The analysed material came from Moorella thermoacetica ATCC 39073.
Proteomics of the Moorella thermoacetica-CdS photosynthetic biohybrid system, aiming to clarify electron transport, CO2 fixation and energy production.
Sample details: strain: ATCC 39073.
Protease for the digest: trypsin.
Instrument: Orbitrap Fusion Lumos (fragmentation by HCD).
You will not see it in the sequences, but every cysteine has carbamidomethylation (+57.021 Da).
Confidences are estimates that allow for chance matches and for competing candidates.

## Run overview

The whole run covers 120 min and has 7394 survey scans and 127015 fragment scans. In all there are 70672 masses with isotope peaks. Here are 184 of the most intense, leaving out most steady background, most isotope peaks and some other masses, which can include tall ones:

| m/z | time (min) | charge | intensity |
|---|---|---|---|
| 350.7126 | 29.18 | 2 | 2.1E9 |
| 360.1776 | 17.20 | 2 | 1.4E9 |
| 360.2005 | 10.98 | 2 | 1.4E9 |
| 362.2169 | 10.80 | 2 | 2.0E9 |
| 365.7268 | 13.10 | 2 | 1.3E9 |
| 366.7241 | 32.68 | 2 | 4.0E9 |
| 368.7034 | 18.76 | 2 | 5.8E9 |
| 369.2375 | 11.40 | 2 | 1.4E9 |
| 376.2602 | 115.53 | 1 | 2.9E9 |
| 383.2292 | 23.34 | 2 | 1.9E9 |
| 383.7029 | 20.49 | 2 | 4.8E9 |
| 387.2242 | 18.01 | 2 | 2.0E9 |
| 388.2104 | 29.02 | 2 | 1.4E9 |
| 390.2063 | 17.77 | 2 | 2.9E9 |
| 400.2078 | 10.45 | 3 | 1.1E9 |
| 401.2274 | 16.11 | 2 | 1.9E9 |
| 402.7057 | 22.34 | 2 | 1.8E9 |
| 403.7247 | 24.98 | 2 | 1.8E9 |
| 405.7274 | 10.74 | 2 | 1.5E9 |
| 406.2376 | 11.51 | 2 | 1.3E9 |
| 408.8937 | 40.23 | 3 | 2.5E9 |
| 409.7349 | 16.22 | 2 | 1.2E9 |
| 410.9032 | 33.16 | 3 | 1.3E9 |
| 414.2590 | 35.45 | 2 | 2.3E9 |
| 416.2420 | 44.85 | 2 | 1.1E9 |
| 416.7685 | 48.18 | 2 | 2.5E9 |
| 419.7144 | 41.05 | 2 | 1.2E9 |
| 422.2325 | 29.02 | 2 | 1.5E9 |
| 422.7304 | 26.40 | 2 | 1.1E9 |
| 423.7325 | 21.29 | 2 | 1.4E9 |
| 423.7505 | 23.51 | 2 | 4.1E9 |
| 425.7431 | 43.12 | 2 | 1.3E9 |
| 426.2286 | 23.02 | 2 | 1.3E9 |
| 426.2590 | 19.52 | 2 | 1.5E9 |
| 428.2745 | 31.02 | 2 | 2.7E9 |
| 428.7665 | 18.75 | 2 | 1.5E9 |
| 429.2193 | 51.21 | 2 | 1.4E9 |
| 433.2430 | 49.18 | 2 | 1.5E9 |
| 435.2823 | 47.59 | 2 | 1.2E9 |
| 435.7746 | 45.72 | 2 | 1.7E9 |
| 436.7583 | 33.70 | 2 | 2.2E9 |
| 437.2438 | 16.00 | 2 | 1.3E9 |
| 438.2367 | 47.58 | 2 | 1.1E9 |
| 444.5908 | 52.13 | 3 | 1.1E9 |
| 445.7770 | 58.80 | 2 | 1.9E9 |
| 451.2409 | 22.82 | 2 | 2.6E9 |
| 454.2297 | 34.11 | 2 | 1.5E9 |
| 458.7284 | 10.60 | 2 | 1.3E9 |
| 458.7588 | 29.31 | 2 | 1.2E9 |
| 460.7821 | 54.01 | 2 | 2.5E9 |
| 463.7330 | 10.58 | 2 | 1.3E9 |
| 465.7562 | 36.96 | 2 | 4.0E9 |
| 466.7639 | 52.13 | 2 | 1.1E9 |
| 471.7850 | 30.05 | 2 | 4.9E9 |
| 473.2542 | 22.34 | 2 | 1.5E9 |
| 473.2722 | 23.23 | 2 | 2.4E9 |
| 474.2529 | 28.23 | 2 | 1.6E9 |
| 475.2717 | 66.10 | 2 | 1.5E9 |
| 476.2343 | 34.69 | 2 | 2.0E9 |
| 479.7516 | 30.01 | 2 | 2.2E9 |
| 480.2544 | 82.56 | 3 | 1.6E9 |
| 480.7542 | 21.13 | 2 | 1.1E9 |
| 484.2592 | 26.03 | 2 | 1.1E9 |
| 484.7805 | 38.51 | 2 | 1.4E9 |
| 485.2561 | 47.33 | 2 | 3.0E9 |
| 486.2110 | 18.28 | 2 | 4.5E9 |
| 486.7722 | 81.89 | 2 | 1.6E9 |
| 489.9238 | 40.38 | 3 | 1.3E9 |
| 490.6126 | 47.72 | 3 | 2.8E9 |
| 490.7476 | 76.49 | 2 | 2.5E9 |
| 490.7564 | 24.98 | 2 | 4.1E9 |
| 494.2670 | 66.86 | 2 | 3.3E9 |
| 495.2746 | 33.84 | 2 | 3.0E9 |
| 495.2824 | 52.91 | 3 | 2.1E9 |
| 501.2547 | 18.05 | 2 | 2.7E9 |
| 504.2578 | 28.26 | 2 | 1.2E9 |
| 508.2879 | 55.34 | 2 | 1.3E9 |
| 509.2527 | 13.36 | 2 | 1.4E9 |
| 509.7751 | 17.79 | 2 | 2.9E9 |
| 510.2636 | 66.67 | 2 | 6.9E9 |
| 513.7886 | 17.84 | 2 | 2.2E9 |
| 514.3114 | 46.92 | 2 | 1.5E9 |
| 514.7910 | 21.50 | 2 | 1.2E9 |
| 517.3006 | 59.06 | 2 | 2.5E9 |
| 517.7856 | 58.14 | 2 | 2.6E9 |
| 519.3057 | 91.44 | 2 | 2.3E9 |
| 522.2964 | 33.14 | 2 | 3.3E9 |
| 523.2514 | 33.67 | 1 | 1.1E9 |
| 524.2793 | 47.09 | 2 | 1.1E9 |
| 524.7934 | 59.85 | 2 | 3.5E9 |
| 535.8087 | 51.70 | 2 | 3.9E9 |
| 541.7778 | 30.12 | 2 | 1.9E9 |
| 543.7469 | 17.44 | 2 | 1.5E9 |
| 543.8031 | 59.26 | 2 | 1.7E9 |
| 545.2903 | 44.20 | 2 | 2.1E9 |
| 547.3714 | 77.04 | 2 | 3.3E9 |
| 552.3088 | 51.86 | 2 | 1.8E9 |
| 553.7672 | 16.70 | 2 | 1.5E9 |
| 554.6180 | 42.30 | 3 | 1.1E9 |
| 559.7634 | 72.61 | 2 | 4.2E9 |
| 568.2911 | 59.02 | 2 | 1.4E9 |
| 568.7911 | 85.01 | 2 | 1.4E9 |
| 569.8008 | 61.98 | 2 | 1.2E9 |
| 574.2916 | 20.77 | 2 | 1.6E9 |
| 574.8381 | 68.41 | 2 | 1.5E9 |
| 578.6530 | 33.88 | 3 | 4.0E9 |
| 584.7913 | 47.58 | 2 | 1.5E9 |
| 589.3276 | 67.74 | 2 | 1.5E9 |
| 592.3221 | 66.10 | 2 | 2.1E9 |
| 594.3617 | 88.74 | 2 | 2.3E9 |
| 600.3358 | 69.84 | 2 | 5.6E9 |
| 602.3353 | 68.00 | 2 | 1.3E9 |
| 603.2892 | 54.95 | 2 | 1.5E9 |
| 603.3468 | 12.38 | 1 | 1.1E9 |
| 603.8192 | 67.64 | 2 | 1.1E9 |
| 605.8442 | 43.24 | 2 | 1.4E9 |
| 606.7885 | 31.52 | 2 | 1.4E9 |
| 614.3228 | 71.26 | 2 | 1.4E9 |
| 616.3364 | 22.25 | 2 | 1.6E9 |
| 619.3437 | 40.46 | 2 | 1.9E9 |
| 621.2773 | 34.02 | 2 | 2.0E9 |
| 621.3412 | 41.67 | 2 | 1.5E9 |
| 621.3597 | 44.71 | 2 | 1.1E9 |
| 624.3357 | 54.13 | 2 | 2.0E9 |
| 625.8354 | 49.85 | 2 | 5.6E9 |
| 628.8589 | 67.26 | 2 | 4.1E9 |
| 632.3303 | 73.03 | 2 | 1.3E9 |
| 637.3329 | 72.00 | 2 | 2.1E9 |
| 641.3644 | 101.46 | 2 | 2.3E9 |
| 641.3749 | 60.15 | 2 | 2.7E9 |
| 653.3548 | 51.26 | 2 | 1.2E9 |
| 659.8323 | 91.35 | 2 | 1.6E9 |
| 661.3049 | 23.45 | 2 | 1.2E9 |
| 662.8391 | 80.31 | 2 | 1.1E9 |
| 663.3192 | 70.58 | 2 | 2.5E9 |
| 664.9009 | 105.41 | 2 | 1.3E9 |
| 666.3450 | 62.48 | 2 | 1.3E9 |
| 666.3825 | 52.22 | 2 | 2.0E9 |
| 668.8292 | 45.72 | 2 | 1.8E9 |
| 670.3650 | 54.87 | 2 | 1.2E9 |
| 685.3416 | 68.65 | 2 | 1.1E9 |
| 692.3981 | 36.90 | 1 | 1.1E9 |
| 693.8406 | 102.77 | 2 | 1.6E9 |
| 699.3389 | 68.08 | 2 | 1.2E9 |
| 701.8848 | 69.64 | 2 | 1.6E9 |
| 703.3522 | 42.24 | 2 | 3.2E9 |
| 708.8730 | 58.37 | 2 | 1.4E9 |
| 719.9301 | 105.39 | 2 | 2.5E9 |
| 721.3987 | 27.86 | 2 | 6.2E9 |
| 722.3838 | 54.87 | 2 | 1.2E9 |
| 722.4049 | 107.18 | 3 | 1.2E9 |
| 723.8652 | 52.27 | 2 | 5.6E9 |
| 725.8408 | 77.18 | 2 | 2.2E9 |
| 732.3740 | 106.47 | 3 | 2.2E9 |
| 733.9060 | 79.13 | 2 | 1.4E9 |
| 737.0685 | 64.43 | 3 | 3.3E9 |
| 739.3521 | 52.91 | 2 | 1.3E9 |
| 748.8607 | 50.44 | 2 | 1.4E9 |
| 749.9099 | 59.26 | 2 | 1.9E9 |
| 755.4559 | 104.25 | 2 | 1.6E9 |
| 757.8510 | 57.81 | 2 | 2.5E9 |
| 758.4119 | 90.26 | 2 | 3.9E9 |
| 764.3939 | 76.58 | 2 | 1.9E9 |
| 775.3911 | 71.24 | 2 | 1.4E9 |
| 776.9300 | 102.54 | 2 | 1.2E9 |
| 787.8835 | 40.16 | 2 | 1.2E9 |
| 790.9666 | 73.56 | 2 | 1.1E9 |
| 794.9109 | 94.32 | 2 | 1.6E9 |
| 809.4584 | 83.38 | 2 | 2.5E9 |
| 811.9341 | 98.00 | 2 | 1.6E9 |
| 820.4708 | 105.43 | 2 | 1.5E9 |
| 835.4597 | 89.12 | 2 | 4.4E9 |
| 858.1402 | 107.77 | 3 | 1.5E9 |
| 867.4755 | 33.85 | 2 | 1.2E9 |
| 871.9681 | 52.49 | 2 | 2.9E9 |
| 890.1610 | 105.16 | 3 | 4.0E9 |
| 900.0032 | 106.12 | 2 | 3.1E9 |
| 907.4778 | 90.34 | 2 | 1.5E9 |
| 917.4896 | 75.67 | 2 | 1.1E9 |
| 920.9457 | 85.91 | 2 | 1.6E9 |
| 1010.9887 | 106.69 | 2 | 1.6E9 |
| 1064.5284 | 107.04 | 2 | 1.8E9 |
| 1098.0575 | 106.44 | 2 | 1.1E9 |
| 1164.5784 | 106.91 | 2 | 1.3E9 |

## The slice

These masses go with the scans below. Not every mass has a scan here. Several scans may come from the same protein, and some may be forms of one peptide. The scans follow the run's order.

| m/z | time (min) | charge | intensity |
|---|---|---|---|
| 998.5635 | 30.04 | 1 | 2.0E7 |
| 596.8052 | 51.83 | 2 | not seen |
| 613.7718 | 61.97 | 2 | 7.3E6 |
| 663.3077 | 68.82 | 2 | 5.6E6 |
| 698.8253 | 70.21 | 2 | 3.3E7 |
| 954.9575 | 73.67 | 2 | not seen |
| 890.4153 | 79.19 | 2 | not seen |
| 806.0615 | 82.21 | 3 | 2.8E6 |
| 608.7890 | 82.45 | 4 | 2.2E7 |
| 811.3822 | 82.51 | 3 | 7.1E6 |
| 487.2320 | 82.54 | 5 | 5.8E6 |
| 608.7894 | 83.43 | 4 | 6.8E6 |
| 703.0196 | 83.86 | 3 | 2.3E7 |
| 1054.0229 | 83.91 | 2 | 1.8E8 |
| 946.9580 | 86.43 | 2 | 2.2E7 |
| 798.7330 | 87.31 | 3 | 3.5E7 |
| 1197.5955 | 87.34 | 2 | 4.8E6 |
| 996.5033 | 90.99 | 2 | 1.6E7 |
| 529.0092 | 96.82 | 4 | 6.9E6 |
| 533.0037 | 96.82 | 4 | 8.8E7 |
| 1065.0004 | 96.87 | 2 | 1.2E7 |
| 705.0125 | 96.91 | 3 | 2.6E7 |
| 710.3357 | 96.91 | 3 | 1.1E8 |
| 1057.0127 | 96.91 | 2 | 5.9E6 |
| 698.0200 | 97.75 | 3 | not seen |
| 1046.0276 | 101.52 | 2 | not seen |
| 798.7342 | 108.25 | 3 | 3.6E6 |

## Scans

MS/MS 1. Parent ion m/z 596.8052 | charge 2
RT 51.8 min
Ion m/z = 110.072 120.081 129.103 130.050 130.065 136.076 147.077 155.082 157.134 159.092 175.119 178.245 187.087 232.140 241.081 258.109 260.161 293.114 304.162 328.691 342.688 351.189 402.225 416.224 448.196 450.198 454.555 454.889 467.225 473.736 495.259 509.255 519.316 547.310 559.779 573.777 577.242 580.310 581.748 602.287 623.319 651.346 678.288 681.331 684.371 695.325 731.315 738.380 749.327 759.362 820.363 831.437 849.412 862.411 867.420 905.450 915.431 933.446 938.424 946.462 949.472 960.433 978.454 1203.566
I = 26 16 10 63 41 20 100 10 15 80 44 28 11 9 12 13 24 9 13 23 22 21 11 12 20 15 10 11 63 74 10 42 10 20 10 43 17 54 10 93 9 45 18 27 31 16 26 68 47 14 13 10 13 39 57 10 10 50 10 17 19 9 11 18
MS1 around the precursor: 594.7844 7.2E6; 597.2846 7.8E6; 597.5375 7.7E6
Peaks accounted for:
147.077	y1
260.161	y2
448.196	b3
577.242	b4
678.288	b5
749.327	b6
862.411	b7
933.446	b8
467.225	b8 2+
130.050	y1-NH3
731.315	b6-H2O
915.431	b8-H2O
905.450	a8
110.072	immonium H
120.081	immonium F
136.076	immonium Y
Putative peptide: FYHETAIAIQ - 99%
Protein: Corrinoid/iron-sulfur protein large subunit (acsC, Q07340)

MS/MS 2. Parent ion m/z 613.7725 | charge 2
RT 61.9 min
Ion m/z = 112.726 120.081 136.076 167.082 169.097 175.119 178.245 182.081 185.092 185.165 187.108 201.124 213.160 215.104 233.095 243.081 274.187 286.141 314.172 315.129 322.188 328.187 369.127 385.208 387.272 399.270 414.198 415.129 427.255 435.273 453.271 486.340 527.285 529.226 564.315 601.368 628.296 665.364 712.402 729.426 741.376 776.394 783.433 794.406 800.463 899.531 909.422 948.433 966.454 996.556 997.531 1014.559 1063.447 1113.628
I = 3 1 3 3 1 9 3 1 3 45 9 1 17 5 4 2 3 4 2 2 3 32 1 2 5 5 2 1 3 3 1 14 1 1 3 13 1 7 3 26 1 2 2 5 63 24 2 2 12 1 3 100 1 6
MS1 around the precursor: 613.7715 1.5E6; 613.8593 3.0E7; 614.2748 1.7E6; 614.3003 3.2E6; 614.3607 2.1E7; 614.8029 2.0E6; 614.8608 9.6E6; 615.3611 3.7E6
Peaks accounted for:
175.119	y1
322.188	y2
435.273	y3
564.315	y4
665.364	y5
794.406	y6
966.454	y8
776.394	y6-H2O
243.081	b2-H2O
415.129	b4-H2O
233.095	a2
120.081	immonium F
Putative peptide: EMGDETELFR - 90%
Protein: Corrinoid/iron-sulfur protein large subunit (acsC, Q07340)

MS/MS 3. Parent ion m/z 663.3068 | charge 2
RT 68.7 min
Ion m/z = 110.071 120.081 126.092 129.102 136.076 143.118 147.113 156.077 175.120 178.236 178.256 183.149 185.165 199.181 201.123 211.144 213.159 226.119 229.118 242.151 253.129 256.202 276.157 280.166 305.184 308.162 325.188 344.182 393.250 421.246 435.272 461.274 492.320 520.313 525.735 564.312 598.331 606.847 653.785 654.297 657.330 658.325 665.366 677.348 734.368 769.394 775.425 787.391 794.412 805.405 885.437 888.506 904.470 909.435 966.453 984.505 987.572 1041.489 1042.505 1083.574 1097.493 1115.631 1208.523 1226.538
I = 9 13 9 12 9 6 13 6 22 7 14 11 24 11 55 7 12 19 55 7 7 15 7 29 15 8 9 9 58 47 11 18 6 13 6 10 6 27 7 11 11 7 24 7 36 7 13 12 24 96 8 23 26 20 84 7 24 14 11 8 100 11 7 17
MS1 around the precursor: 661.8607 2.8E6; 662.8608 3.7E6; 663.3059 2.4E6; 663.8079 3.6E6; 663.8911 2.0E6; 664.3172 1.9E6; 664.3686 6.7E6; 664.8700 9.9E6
Relative to scan 2, the neutral mass is about 99.07 Da heavier. The peaks in common include that scan's y1, y3, y4, y5, y6 and y8.
Peaks accounted for:
175.120	y1
435.272	y3
564.312	y4
665.366	y5
794.412	y6
909.435	y7
966.453	y8
1097.493	y9
1226.538	y10
229.118	b2
1208.523	y10-H2O
201.123	a2
654.297	precursor-H2O 2+
344.182	int(TEL)
120.081	immonium F
Putative peptide: VEMGDETELFR - 99%
Protein: Corrinoid/iron-sulfur protein large subunit (acsC, Q07340)

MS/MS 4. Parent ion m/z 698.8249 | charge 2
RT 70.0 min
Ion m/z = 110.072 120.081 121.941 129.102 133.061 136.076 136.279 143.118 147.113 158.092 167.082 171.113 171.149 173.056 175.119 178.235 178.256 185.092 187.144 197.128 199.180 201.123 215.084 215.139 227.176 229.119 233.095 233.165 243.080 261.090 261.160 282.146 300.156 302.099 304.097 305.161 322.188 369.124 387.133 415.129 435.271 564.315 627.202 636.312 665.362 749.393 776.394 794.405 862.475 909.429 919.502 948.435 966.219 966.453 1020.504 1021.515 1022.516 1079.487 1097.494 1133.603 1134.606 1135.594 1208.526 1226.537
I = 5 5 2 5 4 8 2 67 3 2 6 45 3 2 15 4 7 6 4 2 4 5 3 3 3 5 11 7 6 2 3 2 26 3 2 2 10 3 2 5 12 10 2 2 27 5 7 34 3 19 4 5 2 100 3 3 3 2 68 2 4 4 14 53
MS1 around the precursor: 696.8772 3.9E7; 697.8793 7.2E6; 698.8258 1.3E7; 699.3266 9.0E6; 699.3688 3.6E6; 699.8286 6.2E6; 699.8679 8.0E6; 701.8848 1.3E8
Relative to scan 3, the neutral mass is about 71.04 Da heavier. Recurring here: scan 3's y3, y4, y5, y6, y7, y8, y9 and y10. Shifted by that mass: scan 3's b2 to 300.156 (b3 here).
Peaks accounted for:
175.119	y1
322.188	y2
435.271	y3
564.315	y4
665.362	y5
794.405	y6
909.429	y7
966.453	y8
1097.494	y9
1226.537	y10
171.113	b2
300.156	b3
158.092	y1-NH3
305.161	y2-NH3
776.394	y6-H2O
948.435	y8-H2O
1079.487	y9-H2O
1208.526	y10-H2O
282.146	b3-H2O
143.118	a2
173.056	int(GD)
201.123	int(VE-CO)
229.119	int(VE)
233.095	int(EM-CO)
233.165	int(LF-CO)
243.080	int(EM-H2O)
261.090	int(EM)
261.160	int(LF)
302.099	int(GDE)
304.097	int(MGD)
120.081	immonium F
Putative peptide: AVEMGDETELFR - 99%
Protein: Corrinoid/iron-sulfur protein large subunit (acsC, Q07340)

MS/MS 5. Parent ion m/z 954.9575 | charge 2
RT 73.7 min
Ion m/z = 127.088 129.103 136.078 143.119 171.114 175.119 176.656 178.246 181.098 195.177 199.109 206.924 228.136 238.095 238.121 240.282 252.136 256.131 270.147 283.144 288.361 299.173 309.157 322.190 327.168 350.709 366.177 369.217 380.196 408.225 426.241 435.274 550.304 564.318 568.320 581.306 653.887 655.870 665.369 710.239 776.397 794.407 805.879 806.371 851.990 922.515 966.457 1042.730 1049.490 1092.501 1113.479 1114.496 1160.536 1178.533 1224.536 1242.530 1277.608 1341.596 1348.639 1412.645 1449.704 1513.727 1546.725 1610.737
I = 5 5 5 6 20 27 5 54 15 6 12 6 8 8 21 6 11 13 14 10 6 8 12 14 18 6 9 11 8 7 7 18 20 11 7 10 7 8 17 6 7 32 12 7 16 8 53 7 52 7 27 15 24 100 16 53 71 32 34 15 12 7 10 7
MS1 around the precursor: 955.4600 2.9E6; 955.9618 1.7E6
Compared with scan 4, this peptide measures about 512.27 Da heavier. Recurring here: that scan's y1, y2, y3, y4, y5, y6 and y8.
Peaks accounted for:
175.119	y1
322.190	y2
435.274	y3
564.318	y4
665.369	y5
794.407	y6
966.457	y8
1113.479	y9
1242.530	y10
1341.596	y11
1412.645	y12
1610.737	y14
805.879	y14 2+
171.114	b2
299.173	b4
568.320	b7
776.397	y6-H2O
1049.490	y9-CH4SO
1178.533	y10-CH4SO
1224.536	y10-H2O
1277.608	y11-CH4SO
1348.639	y12-CH4SO
550.304	b7-H2O
143.119	a2
238.121	int(GPT-H2O)
252.136	int(PTA-H2O)
256.131	int(GPT)
270.147	int(PTA)
283.144	int(GAGP)
327.168	int(AGPT)
369.217	int(PTAV)
Putative peptide: LGAGPTAVEM[Oxidation]GDETELFR - 99%
Protein: Corrinoid/iron-sulfur protein large subunit (acsC, Q07340)

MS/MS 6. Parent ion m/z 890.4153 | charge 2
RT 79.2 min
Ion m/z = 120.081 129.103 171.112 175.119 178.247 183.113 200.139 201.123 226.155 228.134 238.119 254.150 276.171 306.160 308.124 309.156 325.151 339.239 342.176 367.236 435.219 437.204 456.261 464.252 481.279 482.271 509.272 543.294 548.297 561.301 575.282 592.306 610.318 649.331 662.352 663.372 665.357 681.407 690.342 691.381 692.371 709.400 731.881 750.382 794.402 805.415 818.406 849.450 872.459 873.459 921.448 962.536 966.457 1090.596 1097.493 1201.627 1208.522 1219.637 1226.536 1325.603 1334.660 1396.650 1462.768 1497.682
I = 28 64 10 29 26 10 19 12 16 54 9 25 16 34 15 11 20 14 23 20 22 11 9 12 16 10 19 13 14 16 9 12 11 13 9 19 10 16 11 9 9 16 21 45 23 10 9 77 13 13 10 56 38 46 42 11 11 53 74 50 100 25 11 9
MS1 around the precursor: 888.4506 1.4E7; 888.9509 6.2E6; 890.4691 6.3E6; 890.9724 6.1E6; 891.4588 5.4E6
Relative to scan 4, this peptide measures about 383.18 Da heavier. The peaks in common include that scan's y1, y5, y6, y8, y9 and y10.
Peaks accounted for:
175.119	y1
665.357	y5
794.402	y6
966.457	y8
1097.493	y9
1226.536	y10
1325.603	y11
1396.650	y12
1497.682	y13
1208.522	y10-H2O
120.081	immonium F
Putative peptide: GAGPTAVEMGDETELFR - 99%
Protein: Corrinoid/iron-sulfur protein large subunit (acsC, Q07340)

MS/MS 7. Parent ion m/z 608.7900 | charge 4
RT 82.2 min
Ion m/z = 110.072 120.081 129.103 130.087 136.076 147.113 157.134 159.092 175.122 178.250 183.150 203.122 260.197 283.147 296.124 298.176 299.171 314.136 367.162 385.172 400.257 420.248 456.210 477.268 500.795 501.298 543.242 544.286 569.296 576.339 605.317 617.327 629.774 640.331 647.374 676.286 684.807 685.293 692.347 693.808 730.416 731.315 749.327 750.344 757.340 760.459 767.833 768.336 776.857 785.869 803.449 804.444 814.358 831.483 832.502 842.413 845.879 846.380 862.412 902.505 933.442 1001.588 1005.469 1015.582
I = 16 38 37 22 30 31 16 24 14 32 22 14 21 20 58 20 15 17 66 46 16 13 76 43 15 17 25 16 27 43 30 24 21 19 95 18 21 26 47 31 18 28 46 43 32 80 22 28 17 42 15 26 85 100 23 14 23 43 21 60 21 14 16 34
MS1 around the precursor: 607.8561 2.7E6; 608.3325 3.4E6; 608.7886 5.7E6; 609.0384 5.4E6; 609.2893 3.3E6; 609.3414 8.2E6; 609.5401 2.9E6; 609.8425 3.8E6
Compared with scan 1, this peptide measures about 1239.54 Da heavier. The peaks in common include scan 1's b6, b7 and b8.
Peaks accounted for:
147.113	y1
260.197	y2
605.317	y5
692.347	y6
629.774	y11 2+
693.808	y12 2+
750.344	y13 2+
785.869	y14 2+
842.413	y15 2+
749.327	b6
862.412	b7
933.442	b8
757.340	b13 2+
814.358	b14 2+
129.103	y1-H2O
130.087	y1-NH3
684.807	y12-H2O 2+
685.293	y12-NH3 2+
776.857	y14-H2O 2+
731.315	b6-H2O
283.147	a2
110.072	immonium H
120.081	immonium F
136.076	immonium Y
Putative peptide: FYHETAIAIQVSDNLSSEELK + a potassium ion in place of a proton (+37.956 Da) (site open) - 90%
Protein: Corrinoid/iron-sulfur protein large subunit (acsC, Q07340)

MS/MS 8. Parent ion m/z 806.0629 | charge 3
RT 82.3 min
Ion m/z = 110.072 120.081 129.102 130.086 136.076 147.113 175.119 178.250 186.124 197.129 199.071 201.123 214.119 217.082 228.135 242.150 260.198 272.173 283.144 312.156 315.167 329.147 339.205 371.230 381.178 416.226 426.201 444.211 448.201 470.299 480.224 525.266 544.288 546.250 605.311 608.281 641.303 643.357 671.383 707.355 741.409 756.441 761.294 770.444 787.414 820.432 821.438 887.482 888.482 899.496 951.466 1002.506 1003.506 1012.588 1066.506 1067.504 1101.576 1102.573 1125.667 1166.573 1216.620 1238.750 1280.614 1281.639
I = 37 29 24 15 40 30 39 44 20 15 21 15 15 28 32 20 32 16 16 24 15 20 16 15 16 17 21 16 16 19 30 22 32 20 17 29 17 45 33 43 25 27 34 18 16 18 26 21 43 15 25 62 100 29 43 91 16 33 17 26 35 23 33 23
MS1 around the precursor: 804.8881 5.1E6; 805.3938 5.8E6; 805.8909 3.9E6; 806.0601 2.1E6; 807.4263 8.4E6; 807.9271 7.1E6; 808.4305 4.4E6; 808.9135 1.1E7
Peaks accounted for: none made
Putative peptide: not identified

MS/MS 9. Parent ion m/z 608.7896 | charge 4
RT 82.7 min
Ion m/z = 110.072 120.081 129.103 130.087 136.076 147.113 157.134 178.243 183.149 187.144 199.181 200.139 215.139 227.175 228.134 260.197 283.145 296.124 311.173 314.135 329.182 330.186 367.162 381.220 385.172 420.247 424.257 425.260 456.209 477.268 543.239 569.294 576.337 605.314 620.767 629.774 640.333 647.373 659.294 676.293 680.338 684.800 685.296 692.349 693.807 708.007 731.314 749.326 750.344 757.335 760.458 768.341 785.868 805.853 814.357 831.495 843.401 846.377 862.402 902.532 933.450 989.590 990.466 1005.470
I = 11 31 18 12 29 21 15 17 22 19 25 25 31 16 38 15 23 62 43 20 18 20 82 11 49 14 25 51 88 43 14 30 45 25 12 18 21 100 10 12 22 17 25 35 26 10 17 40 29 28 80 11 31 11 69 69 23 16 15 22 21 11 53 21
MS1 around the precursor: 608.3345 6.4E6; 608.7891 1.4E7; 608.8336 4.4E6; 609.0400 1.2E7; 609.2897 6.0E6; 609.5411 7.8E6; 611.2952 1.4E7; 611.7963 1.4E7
Same precursor as scan 7 and at about the same time. A modification may sit on another residue here, which would move the fragments between the two sites. The peaks in common include scan 7's y1, y2, y5, y6, y11 2+, y12 2+, y13 2+ and y14 2+.
Peaks accounted for:
147.113	y1
260.197	y2
605.314	y5
692.349	y6
629.774	y11 2+
693.807	y12 2+
750.344	y13 2+
785.868	y14 2+
708.007	y19 3+
749.326	b6
862.402	b7
933.450	b8
757.335	b13 2+
814.357	b14 2+
129.103	y1-H2O
130.087	y1-NH3
620.767	y11-H2O 2+
684.800	y12-H2O 2+
685.296	y12-NH3 2+
731.314	b6-H2O
283.145	a2
110.072	immonium H
120.081	immonium F
136.076	immonium Y
Putative peptide: FYHETAIAIQVSDNLSSEELK with a calcium ion in place of two protons (+37.947 Da); the site is not settled - 90%
Protein: Corrinoid/iron-sulfur protein large subunit (acsC, Q07340)

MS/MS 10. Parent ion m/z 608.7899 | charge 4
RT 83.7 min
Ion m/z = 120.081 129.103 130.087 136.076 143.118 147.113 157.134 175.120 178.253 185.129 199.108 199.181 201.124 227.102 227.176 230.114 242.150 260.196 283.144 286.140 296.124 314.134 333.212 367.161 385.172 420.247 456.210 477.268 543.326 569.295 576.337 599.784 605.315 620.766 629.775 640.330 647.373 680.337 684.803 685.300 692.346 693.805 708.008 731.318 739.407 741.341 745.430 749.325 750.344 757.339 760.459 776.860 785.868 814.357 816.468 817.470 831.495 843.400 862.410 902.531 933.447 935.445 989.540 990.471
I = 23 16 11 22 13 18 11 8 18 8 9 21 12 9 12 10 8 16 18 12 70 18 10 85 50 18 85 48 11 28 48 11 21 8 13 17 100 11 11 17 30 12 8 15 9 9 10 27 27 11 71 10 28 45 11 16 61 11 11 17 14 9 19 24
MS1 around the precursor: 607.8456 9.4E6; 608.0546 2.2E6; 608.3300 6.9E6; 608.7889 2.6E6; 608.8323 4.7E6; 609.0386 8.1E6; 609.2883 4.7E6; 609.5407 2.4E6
The same precursor as scan 7. Recurring here: that scan's y1, y2, y5, y6, y11 2+, y12 2+, y13 2+ and y14 2+.
Peaks accounted for:
147.113	y1
260.196	y2
605.315	y5
692.346	y6
629.775	y11 2+
693.805	y12 2+
750.344	y13 2+
785.868	y14 2+
708.008	y19 3+
749.325	b6
862.410	b7
933.447	b8
757.339	b13 2+
814.357	b14 2+
129.103	y1-H2O
130.087	y1-NH3
684.803	y12-H2O 2+
685.300	y12-NH3 2+
741.341	y13-H2O 2+
776.860	y14-H2O 2+
731.318	b6-H2O
283.144	a2
120.081	immonium F
136.076	immonium Y
Putative peptide: FYHETAIAIQVSDNLSSEELK with a potassium ion in place of a proton (+37.956 Da) (unlocalised) - 90%
Protein: Corrinoid/iron-sulfur protein large subunit (acsC, Q07340)

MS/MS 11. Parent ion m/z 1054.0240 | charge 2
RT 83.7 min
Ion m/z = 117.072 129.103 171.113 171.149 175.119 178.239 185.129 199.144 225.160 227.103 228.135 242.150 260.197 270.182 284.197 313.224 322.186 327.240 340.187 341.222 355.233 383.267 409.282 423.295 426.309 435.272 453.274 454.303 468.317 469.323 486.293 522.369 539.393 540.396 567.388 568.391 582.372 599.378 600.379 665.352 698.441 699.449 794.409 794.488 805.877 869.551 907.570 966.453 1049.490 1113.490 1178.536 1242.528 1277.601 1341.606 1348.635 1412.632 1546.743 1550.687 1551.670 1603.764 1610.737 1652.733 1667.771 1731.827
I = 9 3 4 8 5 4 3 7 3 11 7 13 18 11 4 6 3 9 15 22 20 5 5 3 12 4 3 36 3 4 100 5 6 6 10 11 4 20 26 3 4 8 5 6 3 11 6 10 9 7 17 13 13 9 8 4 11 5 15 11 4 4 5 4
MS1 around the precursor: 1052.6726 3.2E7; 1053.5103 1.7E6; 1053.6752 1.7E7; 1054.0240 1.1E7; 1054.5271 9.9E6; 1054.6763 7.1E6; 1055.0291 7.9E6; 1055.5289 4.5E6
Relative to scan 5, the neutral mass is about 198.13 Da heavier. Recurring here: that scan's y6, y8, y9, y10, y11, y12, y14 and y14 2+.
Peaks accounted for:
175.119	y1
322.186	y2
435.272	y3
665.352	y5
794.409	y6
966.453	y8
1113.490	y9
1242.528	y10
1341.606	y11
1412.632	y12
1610.737	y14
805.877	y14 2+
1667.771	y15
199.144	b2
1049.490	y9-CH4SO
1178.536	y10-CH4SO
1277.601	y11-CH4SO
1348.635	y12-CH4SO
1546.743	y14-CH4SO
1603.764	y15-CH4SO
1731.827	y17-CH4SO
171.149	a2
Putative peptide: VVLGAGPTAVEM[Oxidation]GDETELFR - 90%
Protein: Corrinoid/iron-sulfur protein large subunit (acsC, Q07340)

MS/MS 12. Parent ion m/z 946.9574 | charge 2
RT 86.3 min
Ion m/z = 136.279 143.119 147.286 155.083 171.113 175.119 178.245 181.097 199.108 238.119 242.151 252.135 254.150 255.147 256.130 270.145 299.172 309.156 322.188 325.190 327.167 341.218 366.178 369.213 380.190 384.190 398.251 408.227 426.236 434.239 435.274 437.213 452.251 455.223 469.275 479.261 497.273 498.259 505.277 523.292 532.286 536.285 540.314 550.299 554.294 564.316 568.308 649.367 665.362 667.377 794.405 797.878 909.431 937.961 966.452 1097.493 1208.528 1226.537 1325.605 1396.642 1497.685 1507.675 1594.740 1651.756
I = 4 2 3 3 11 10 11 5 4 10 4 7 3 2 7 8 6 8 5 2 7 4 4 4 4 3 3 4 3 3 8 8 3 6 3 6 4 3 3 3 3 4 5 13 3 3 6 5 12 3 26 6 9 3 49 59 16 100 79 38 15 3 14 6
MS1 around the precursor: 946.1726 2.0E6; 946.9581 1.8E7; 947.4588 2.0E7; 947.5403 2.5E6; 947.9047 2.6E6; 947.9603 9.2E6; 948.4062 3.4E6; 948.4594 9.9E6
Relative to scan 5, this peptide measures about 16.00 Da lighter. Recurring here: scan 5's b7, y1, y2, y3, y4, y5, y6 and y8. Shifted by that mass: scan 5's y9 to 1097.493, y10 to 1226.537, y11 to 1325.605, y12 to 1396.642, y14 to 1594.740.
Peaks accounted for:
175.119	y1
322.188	y2
435.274	y3
564.316	y4
665.362	y5
794.405	y6
909.431	y7
966.452	y8
1097.493	y9
1226.537	y10
1325.605	y11
1396.642	y12
1497.685	y13
1594.740	y14
797.878	y14 2+
1651.756	y15
171.113	b2
242.151	b3
299.172	b4
497.273	b6
568.308	b7
667.377	b8
1208.528	y10-H2O
479.261	b6-H2O
550.299	b7-H2O
649.367	b8-H2O
143.119	a2
469.275	a6
540.314	a7
937.961	precursor-H2O 2+
155.083	int(GP)
181.097	int(PT-H2O)
199.108	int(PT)
238.119	int(GPT-H2O)
252.135	int(PTA-H2O)
256.130	int(GPT)
270.145	int(PTA)
327.167	int(AGPT)
369.213	int(PTAV)
498.259	int(PTAVE)
Putative peptide: LGAGPTAVEMGDETELFR - 99%
Protein: Corrinoid/iron-sulfur protein large subunit (acsC, Q07340)

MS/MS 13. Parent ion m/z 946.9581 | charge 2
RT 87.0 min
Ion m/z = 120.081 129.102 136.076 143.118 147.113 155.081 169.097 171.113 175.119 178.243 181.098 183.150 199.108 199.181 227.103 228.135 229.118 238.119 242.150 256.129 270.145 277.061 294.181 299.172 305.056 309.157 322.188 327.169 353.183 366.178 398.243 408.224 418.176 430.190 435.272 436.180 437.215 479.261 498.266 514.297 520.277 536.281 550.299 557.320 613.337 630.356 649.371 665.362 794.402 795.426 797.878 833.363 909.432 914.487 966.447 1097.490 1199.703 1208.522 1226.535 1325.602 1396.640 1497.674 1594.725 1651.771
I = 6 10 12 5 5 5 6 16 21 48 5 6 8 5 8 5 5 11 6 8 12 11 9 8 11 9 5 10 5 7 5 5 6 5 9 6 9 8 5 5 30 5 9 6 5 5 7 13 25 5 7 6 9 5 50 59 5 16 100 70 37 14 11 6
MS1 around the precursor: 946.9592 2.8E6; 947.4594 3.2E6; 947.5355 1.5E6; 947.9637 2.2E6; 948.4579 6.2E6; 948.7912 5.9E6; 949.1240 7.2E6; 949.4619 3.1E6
The same precursor as scan 12. Recurring here: that scan's y9, y10, y11, y12, y13, y14, y14 2+ and y15.
Peaks accounted for:
175.119	y1
322.188	y2
435.272	y3
665.362	y5
794.402	y6
909.432	y7
966.447	y8
1097.490	y9
1226.535	y10
1325.602	y11
1396.640	y12
1497.674	y13
1594.725	y14
797.878	y14 2+
1651.771	y15
171.113	b2
242.150	b3
299.172	b4
1208.522	y10-H2O
479.261	b6-H2O
550.299	b7-H2O
649.371	b8-H2O
143.118	a2
155.081	int(GP)
181.098	int(PT-H2O)
199.108	int(PT)
229.118	int(VE)
238.119	int(GPT-H2O)
256.129	int(GPT)
270.145	int(PTA)
327.169	int(AGPT)
120.081	immonium F
Putative peptide: LGAGPTAVEMGDETELFR - 99%
Protein: Corrinoid/iron-sulfur protein large subunit (acsC, Q07340)

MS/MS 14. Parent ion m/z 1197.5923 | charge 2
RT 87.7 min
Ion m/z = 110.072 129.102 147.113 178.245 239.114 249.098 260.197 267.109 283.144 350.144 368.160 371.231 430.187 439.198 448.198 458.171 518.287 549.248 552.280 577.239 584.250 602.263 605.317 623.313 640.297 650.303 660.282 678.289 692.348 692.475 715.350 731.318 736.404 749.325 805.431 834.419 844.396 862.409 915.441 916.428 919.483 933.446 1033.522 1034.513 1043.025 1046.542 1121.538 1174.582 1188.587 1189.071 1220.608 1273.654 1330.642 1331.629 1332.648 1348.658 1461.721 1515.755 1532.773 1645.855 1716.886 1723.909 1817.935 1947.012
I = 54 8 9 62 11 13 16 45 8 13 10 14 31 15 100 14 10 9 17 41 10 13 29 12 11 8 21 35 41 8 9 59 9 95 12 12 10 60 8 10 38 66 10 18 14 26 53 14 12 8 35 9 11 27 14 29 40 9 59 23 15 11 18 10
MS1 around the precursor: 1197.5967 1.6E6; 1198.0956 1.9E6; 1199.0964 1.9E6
Relative to scan 9, this peptide measures about 37.96 Da lighter. The peaks in common include scan 9's b6, b7, b8, y1, y2, y5 and y6.
Peaks accounted for:
147.113	y1
260.197	y2
518.287	y4
605.317	y5
692.348	y6
805.431	y7
919.483	y8
1034.513	y9
1121.538	y10
1220.608	y11
1348.658	y12
1461.721	y13
1532.773	y14
1645.855	y15
1716.886	y16
1817.935	y17
1947.012	y18
448.198	b3
577.239	b4
678.289	b5
749.325	b6
862.409	b7
933.446	b8
1046.542	b9
1174.582	b10
1273.654	b11
129.102	y1-H2O
371.231	y3-H2O
1330.642	y12-H2O
1331.629	y12-NH3
1515.755	y14-NH3
1033.522	y19-H2O 2+
430.187	b3-H2O
660.282	b5-H2O
731.318	b6-H2O
844.396	b7-H2O
915.441	b8-H2O
283.144	a2
549.248	a4
834.419	a7
1188.587	precursor-H2O 2+
1189.071	precursor-NH3 2+
239.114	int(HE-CO)
249.098	int(HE-H2O)
267.109	int(HE)
350.144	int(HET-H2O)
368.160	int(HET)
110.072	immonium H
Putative peptide: FYHETAIAIQVSDNLSSEELK - 99%
Protein: Corrinoid/iron-sulfur protein large subunit (acsC, Q07340)

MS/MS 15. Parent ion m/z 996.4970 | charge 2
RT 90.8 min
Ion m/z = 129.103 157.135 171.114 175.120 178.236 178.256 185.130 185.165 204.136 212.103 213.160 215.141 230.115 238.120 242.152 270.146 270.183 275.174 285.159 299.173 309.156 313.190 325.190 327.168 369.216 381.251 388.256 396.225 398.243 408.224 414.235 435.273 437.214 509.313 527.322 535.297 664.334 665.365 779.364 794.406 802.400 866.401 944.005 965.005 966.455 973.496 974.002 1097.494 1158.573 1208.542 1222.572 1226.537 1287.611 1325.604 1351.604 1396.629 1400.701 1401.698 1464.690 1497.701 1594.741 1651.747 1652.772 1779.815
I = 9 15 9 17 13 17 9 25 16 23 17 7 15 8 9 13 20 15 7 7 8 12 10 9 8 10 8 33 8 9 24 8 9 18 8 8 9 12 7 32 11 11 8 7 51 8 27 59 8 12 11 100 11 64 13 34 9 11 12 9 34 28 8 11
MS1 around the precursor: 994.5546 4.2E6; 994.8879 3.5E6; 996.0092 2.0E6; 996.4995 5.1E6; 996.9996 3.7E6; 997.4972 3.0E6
Compared with scan 13, this peptide measures about 99.08 Da heavier. Recurring here: scan 13's y8, y9, y10, y11, y12, y13, y14 and y15. Shifted by that mass: scan 13's b2 to 270.183 (b3 here), b4 to 398.243 (b5 here).
Peaks accounted for:
175.120	y1
435.273	y3
665.365	y5
794.406	y6
966.455	y8
1097.494	y9
1226.537	y10
1325.604	y11
1396.629	y12
1497.701	y13
1594.741	y14
1651.747	y15
1779.815	y17
213.160	b2
270.183	b3
398.243	b5
1208.542	y10-H2O
1652.772	b17-H2O
185.165	a2
171.114	int(LG)
242.152	int(LGA)
270.146	int(PTA)
299.173	int(LGAG)
327.168	int(AGPT)
369.216	int(PTAV)
Putative peptide: VLGAGPTAVEMGDETELFR - 99%
Protein: Corrinoid/iron-sulfur protein large subunit (acsC, Q07340)

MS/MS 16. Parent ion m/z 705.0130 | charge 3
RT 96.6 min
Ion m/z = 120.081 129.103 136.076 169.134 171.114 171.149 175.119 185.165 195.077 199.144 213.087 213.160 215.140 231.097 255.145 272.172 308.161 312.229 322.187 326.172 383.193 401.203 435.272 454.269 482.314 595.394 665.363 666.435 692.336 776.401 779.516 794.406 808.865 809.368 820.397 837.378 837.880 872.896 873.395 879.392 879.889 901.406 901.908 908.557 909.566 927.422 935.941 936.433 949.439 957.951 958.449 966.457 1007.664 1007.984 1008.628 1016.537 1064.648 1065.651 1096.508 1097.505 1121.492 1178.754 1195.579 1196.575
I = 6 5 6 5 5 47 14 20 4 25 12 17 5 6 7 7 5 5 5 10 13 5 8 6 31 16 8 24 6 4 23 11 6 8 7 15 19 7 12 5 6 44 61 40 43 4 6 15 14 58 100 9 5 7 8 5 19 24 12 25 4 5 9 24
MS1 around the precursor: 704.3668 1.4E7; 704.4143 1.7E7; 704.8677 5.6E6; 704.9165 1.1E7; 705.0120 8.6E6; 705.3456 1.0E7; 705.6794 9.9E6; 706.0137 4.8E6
Against scan 11, the neutral mass is about 5.98 Da heavier. The peaks in common include that scan's b2, y1, y2, y3, y5, y6 and y8. Shifted by that mass, divided by the ion's charge: scan 11's y14 2+ to 808.865.
Peaks accounted for:
175.119	y1
322.187	y2
435.272	y3
665.363	y5
794.406	y6
966.457	y8
1097.505	y9
808.865	y14 2+
837.378	y15 2+
872.896	y16 2+
901.406	y17 2+
957.951	y18 2+
199.144	b2
312.229	b3
1016.537	b11
776.401	y6-H2O
171.149	a2
120.081	immonium F
809.368	y14 2+ isotope
837.880	y15 2+ isotope
873.395	y16 2+ isotope
901.908	y17 2+ isotope
958.449	y18 2+ isotope
Putative peptide: VVLGAGPTAVEMGDETELFR and a sodium ion in place of a proton (+21.982 Da), position not fixed by the fragments - 90%
Protein: Corrinoid/iron-sulfur protein large subunit (acsC, Q07340)

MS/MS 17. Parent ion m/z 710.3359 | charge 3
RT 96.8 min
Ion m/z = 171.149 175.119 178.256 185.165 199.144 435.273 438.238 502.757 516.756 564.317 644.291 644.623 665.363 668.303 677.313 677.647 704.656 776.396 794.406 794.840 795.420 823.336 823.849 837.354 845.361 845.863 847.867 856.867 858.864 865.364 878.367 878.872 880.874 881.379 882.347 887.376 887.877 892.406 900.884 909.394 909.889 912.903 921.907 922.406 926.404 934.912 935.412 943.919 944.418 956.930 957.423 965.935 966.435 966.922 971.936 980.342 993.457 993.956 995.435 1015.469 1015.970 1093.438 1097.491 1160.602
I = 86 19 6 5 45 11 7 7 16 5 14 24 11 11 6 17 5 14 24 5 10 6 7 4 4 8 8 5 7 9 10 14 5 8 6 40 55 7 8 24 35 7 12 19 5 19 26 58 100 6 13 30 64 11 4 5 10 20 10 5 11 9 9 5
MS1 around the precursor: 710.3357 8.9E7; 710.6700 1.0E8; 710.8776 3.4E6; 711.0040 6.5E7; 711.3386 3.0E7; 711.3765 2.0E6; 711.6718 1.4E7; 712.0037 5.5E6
Against scan 16, this peptide measures about 15.97 Da heavier. Recurring here: scan 16's b2, y1, y3, y5, y6 and y9. Moved by the same mass, divided by the ion's charge: scan 16's y15 2+ to 845.361, y16 2+ to 880.874, y17 2+ to 909.394, y18 2+ to 965.935.
Peaks accounted for:
175.119	y1
435.273	y3
564.317	y4
665.363	y5
794.406	y6
1097.491	y9
845.361	y15 2+
880.874	y16 2+
909.394	y17 2+
965.935	y18 2+
644.291	y18 3+
1015.469	y19 2+
677.313	y19 3+
199.144	b2
776.396	y6-H2O
892.406	y7-NH3
900.884	y17-NH3 2+
956.930	y18-H2O 2+
957.423	y18-NH3 2+
171.149	a2
704.656	precursor-NH3 3+
644.623	y18 3+ isotope
845.863	y15 2+ isotope
881.379	y16 2+ isotope
909.889	y17 2+ isotope
966.435	y18 2+ isotope
1015.970	y19 2+ isotope
Putative peptide: VVLGAGPTAVEMGDETELFR, carrying a calcium ion in place of two protons (+37.947 Da) at an undetermined site - 90%
Protein: Corrinoid/iron-sulfur protein large subunit (acsC, Q07340)

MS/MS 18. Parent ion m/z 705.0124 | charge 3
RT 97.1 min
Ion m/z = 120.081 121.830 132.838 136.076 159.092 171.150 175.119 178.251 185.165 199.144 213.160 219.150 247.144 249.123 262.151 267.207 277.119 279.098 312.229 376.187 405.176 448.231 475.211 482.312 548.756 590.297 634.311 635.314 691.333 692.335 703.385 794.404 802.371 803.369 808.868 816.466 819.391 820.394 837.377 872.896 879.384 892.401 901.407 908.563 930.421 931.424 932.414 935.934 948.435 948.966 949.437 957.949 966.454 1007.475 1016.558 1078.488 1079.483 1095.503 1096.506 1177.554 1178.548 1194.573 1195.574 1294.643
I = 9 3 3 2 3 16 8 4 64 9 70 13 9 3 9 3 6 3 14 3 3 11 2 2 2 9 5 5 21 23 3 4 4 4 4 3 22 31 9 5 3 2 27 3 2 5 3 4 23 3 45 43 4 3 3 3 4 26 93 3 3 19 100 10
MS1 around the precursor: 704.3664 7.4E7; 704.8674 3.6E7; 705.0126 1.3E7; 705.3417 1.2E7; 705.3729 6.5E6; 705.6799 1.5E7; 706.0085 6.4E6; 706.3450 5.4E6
The same precursor as scan 16. The peaks in common include scan 16's y1, y6, y8, y14 2+, y15 2+, y16 2+, y17 2+ and y18 2+.
Peaks accounted for:
175.119	y1
794.404	y6
966.454	y8
808.868	y14 2+
837.377	y15 2+
872.896	y16 2+
901.407	y17 2+
957.949	y18 2+
1007.475	y19 2+
199.144	b2
312.229	b3
892.401	y7-NH3
1079.483	y9-H2O
171.150	a2
120.081	immonium F
Putative peptide: VVLGAGPTAVEMGDETELFR and a sodium ion in place of a proton (+21.982 Da), position not fixed by the fragments - 90%
Protein: Corrinoid/iron-sulfur protein large subunit (acsC, Q07340)

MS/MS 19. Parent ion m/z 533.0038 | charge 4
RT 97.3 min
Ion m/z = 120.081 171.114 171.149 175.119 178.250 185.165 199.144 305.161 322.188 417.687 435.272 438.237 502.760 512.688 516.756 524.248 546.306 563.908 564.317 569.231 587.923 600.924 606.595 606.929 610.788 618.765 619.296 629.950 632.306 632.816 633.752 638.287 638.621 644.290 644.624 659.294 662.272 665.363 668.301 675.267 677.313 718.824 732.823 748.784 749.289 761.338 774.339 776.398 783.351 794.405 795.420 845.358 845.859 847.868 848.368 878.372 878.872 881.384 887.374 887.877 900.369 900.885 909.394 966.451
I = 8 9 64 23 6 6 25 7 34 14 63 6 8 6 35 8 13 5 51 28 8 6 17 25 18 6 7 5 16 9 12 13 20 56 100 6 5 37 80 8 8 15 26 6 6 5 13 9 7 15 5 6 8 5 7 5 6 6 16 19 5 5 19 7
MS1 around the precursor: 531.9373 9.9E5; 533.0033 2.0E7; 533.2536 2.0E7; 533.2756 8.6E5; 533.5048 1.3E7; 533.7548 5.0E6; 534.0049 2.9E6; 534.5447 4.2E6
Same neutral mass as scan 17, in a different charge state. Recurring here: scan 17's b2, y1, y3, y4, y5, y6, y15 2+ and y17 2+.
Peaks accounted for:
175.119	y1
322.188	y2
435.272	y3
564.317	y4
665.363	y5
794.405	y6
966.451	y8
845.358	y15 2+
909.394	y17 2+
199.144	b2
305.161	y2-NH3
546.306	y4-H2O
776.398	y6-H2O
171.149	a2
120.081	immonium F
845.859	y15 2+ isotope
Putative peptide: VVLGAGPTAVEMGDETELFR + a calcium ion in place of two protons (+37.947 Da) (site open) - 90%
Protein: Corrinoid/iron-sulfur protein large subunit (acsC, Q07340)

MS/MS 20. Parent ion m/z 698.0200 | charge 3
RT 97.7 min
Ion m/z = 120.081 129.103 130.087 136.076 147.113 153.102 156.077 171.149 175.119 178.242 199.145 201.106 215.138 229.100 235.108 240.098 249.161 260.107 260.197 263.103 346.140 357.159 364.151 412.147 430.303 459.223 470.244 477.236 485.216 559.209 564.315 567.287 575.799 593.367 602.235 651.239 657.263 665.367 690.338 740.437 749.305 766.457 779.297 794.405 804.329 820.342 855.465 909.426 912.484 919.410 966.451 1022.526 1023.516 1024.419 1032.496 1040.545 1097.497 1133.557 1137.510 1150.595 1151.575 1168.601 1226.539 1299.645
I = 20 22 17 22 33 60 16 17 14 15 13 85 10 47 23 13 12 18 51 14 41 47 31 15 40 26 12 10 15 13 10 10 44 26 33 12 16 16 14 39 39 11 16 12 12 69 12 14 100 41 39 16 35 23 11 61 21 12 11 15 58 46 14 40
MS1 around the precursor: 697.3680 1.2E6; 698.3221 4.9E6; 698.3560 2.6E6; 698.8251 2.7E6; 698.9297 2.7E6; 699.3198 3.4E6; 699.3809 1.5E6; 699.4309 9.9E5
Peaks accounted for:
175.119	y1
564.315	y4
665.367	y5
794.405	y6
909.426	y7
966.451	y8
1097.497	y9
1226.539	y10
199.145	b2
171.149	a2
120.081	immonium F
Putative peptide: VVLGAGPTAVEMGDETELFR at M+1 - 90%
Protein: Corrinoid/iron-sulfur protein large subunit (acsC, Q07340)

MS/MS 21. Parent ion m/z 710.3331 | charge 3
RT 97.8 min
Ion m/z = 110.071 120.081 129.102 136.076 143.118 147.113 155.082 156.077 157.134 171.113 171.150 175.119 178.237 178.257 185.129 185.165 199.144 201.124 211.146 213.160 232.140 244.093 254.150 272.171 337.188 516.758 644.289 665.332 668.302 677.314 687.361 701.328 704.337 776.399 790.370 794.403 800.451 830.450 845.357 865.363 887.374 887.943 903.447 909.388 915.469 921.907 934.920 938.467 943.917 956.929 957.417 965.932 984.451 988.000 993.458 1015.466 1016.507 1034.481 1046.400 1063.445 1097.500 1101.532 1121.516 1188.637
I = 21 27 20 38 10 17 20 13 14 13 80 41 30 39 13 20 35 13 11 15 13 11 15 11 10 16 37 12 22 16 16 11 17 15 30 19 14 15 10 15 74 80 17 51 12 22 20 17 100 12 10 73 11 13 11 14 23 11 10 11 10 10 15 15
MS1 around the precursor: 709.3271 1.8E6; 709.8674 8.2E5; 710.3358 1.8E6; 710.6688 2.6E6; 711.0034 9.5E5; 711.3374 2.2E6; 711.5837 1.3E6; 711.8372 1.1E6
Peaks accounted for:
175.119	y1
794.403	y6
1097.500	y9
845.357	y15 2+
909.388	y17 2+
965.932	y18 2+
644.289	y18 3+
1015.466	y19 2+
677.314	y19 3+
199.144	b2
776.399	y6-H2O
956.929	y18-H2O 2+
957.417	y18-NH3 2+
171.150	a2
704.337	precursor-H2O 3+
120.081	immonium F
Putative peptide: VVLGAGPTAVEMGDETELFR with a calcium ion in place of two protons (+37.947 Da); the site is not settled - 40%
Protein: Corrinoid/iron-sulfur protein large subunit (acsC, Q07340), if the peptide is right

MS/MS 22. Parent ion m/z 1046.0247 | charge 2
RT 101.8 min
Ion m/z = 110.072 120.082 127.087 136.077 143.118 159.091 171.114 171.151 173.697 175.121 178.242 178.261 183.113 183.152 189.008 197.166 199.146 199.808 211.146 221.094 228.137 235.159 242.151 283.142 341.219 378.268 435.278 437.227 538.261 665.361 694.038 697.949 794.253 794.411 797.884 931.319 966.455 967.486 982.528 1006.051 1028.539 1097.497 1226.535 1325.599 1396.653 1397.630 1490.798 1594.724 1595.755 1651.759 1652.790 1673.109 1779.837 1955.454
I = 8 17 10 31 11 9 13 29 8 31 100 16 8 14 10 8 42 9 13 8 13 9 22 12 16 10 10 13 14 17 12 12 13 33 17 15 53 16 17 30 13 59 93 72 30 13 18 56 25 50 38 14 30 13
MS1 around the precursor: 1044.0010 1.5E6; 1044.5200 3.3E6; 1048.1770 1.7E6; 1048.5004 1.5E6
Compared with scan 11, the neutral mass is about 16.00 Da lighter. The peaks in common include that scan's b2, y1, y3, y5, y6 and y8. Shifted by that mass: that scan's y9 to 1097.497, y10 to 1226.535, y11 to 1325.599, y12 to 1396.653, y14 to 1594.724.
Peaks accounted for:
175.121	y1
435.278	y3
665.361	y5
794.411	y6
966.455	y8
1097.497	y9
1226.535	y10
1325.599	y11
1396.653	y12
1594.724	y14
797.884	y14 2+
1651.759	y15
1779.837	y17
199.146	b2
171.151	a2
143.118	int(LG-CO)
171.114	int(LG)
242.151	int(LGA)
283.142	int(GAGP)
341.219	int(VLGA)
120.082	immonium F
Putative peptide: VVLGAGPTAVEMGDETELFR - 99%
Protein: Corrinoid/iron-sulfur protein large subunit (acsC, Q07340)

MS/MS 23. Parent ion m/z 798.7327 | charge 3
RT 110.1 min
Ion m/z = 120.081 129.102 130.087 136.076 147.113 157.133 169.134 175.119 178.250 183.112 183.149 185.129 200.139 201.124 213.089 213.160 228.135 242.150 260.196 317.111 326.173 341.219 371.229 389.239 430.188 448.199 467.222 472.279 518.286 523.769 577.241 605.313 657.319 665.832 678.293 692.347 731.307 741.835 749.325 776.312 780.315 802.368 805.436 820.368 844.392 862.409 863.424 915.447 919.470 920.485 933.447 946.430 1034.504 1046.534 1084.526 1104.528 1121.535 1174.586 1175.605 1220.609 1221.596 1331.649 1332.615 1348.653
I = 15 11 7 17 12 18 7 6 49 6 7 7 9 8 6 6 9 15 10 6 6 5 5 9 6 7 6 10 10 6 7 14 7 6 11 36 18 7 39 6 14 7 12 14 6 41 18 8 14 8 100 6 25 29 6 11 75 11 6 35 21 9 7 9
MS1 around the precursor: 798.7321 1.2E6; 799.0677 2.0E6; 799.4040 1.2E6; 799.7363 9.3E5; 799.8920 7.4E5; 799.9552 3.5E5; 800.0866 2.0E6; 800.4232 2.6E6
Same neutral mass as scan 14, at another charge, but 22 min later. Shared peaks include that scan's y5, y6, y7, y8, y9, y10, y11 and y12.
Peaks accounted for:
147.113	y1
260.196	y2
389.239	y3
518.286	y4
605.313	y5
692.347	y6
805.436	y7
919.470	y8
1034.504	y9
1121.535	y10
1220.609	y11
1348.653	y12
448.199	b3
577.241	b4
678.293	b5
749.325	b6
862.409	b7
933.447	b8
467.222	b8 2+
1046.534	b9
523.769	b9 2+
1174.586	b10
129.102	y1-H2O
130.087	y1-NH3
371.229	y3-H2O
1331.649	y12-NH3
665.832	y12-H2O 2+
430.188	b3-H2O
731.307	b6-H2O
844.392	b7-H2O
915.447	b8-H2O
157.133	int(AI-CO)
183.112	int(LS-H2O)
185.129	int(AI)
200.139	int(QV-CO)
201.124	int(LS)
228.135	int(QV)
242.150	int(IQ)
317.111	int(SDN)
341.219	int(IQV)
120.081	immonium F
136.076	immonium Y
Putative peptide: FYHETAIAIQVSDNLSSEELK - 99%
Protein: Corrinoid/iron-sulfur protein large subunit (acsC, Q07340)

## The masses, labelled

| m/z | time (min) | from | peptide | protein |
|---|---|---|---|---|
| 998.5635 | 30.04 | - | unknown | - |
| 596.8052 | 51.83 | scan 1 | FYHETAIAIQ | acsC |
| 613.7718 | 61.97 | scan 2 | EMGDETELFR | acsC |
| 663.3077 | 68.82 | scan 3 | VEMGDETELFR | acsC |
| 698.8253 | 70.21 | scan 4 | AVEMGDETELFR | acsC |
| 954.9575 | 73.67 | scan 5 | LGAGPTAVEM[Oxidation]GDETELFR | acsC |
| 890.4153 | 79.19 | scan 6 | GAGPTAVEMGDETELFR | acsC |
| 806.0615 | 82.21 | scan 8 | unknown | - |
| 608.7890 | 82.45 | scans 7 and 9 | FYHETAIAIQVSDNLSSEELK with a calcium ion in place of two protons (+37.947 Da) (unlocalised) | acsC |
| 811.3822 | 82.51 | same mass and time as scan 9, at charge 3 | FYHETAIAIQVSDNLSSEELK plus a calcium ion in place of two protons (+37.947 Da), site not determined | acsC |
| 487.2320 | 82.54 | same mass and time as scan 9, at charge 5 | FYHETAIAIQVSDNLSSEELK plus a calcium ion in place of two protons (+37.947 Da), site not determined | acsC |
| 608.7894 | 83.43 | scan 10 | FYHETAIAIQVSDNLSSEELK with a potassium ion in place of a proton (+37.956 Da) (unlocalised) | acsC |
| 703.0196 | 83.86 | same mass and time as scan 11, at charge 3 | VVLGAGPTAVEM[Oxidation]GDETELFR | acsC |
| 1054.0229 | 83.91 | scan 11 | VVLGAGPTAVEM[Oxidation]GDETELFR | acsC |
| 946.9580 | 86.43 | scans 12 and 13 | LGAGPTAVEMGDETELFR | acsC |
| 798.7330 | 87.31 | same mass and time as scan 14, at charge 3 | FYHETAIAIQVSDNLSSEELK | acsC |
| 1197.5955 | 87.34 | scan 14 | FYHETAIAIQVSDNLSSEELK | acsC |
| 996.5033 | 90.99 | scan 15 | VLGAGPTAVEMGDETELFR | acsC |
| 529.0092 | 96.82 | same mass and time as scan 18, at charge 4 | VVLGAGPTAVEMGDETELFR with a sodium ion in place of a proton (+21.982 Da) (unlocalised) | acsC |
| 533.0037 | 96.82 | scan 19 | VVLGAGPTAVEMGDETELFR with a calcium ion in place of two protons (+37.947 Da) (unlocalised) | acsC |
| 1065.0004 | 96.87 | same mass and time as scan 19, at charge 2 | VVLGAGPTAVEMGDETELFR with a calcium ion in place of two protons (+37.947 Da); the site is not settled | acsC |
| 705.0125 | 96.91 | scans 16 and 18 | VVLGAGPTAVEMGDETELFR with a sodium ion in place of a proton (+21.982 Da); the site is not settled | acsC |
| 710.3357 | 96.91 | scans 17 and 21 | VVLGAGPTAVEMGDETELFR plus a calcium ion in place of two protons (+37.947 Da), site not determined | acsC |
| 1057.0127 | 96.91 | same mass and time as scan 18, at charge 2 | VVLGAGPTAVEMGDETELFR + a sodium ion in place of a proton (+21.982 Da) (site open) | acsC |
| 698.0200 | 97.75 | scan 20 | VVLGAGPTAVEMGDETELFR at M+1 | acsC |
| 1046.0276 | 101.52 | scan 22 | VVLGAGPTAVEMGDETELFR | acsC |
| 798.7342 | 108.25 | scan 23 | FYHETAIAIQVSDNLSSEELK | acsC |

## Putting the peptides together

- Scans 1, 2, 3, 4, 5, 6, 7, 9, 10, 11, 12, 13, 14, 15, 16, 17, 18, 19, 20, 22 and 23: 9 peptides of Corrinoid/iron-sulfur protein large subunit (acsC, Q07340). These scans cover residues 64-83 and 88-108 of its 446 residues. Scan 21 may belong here too.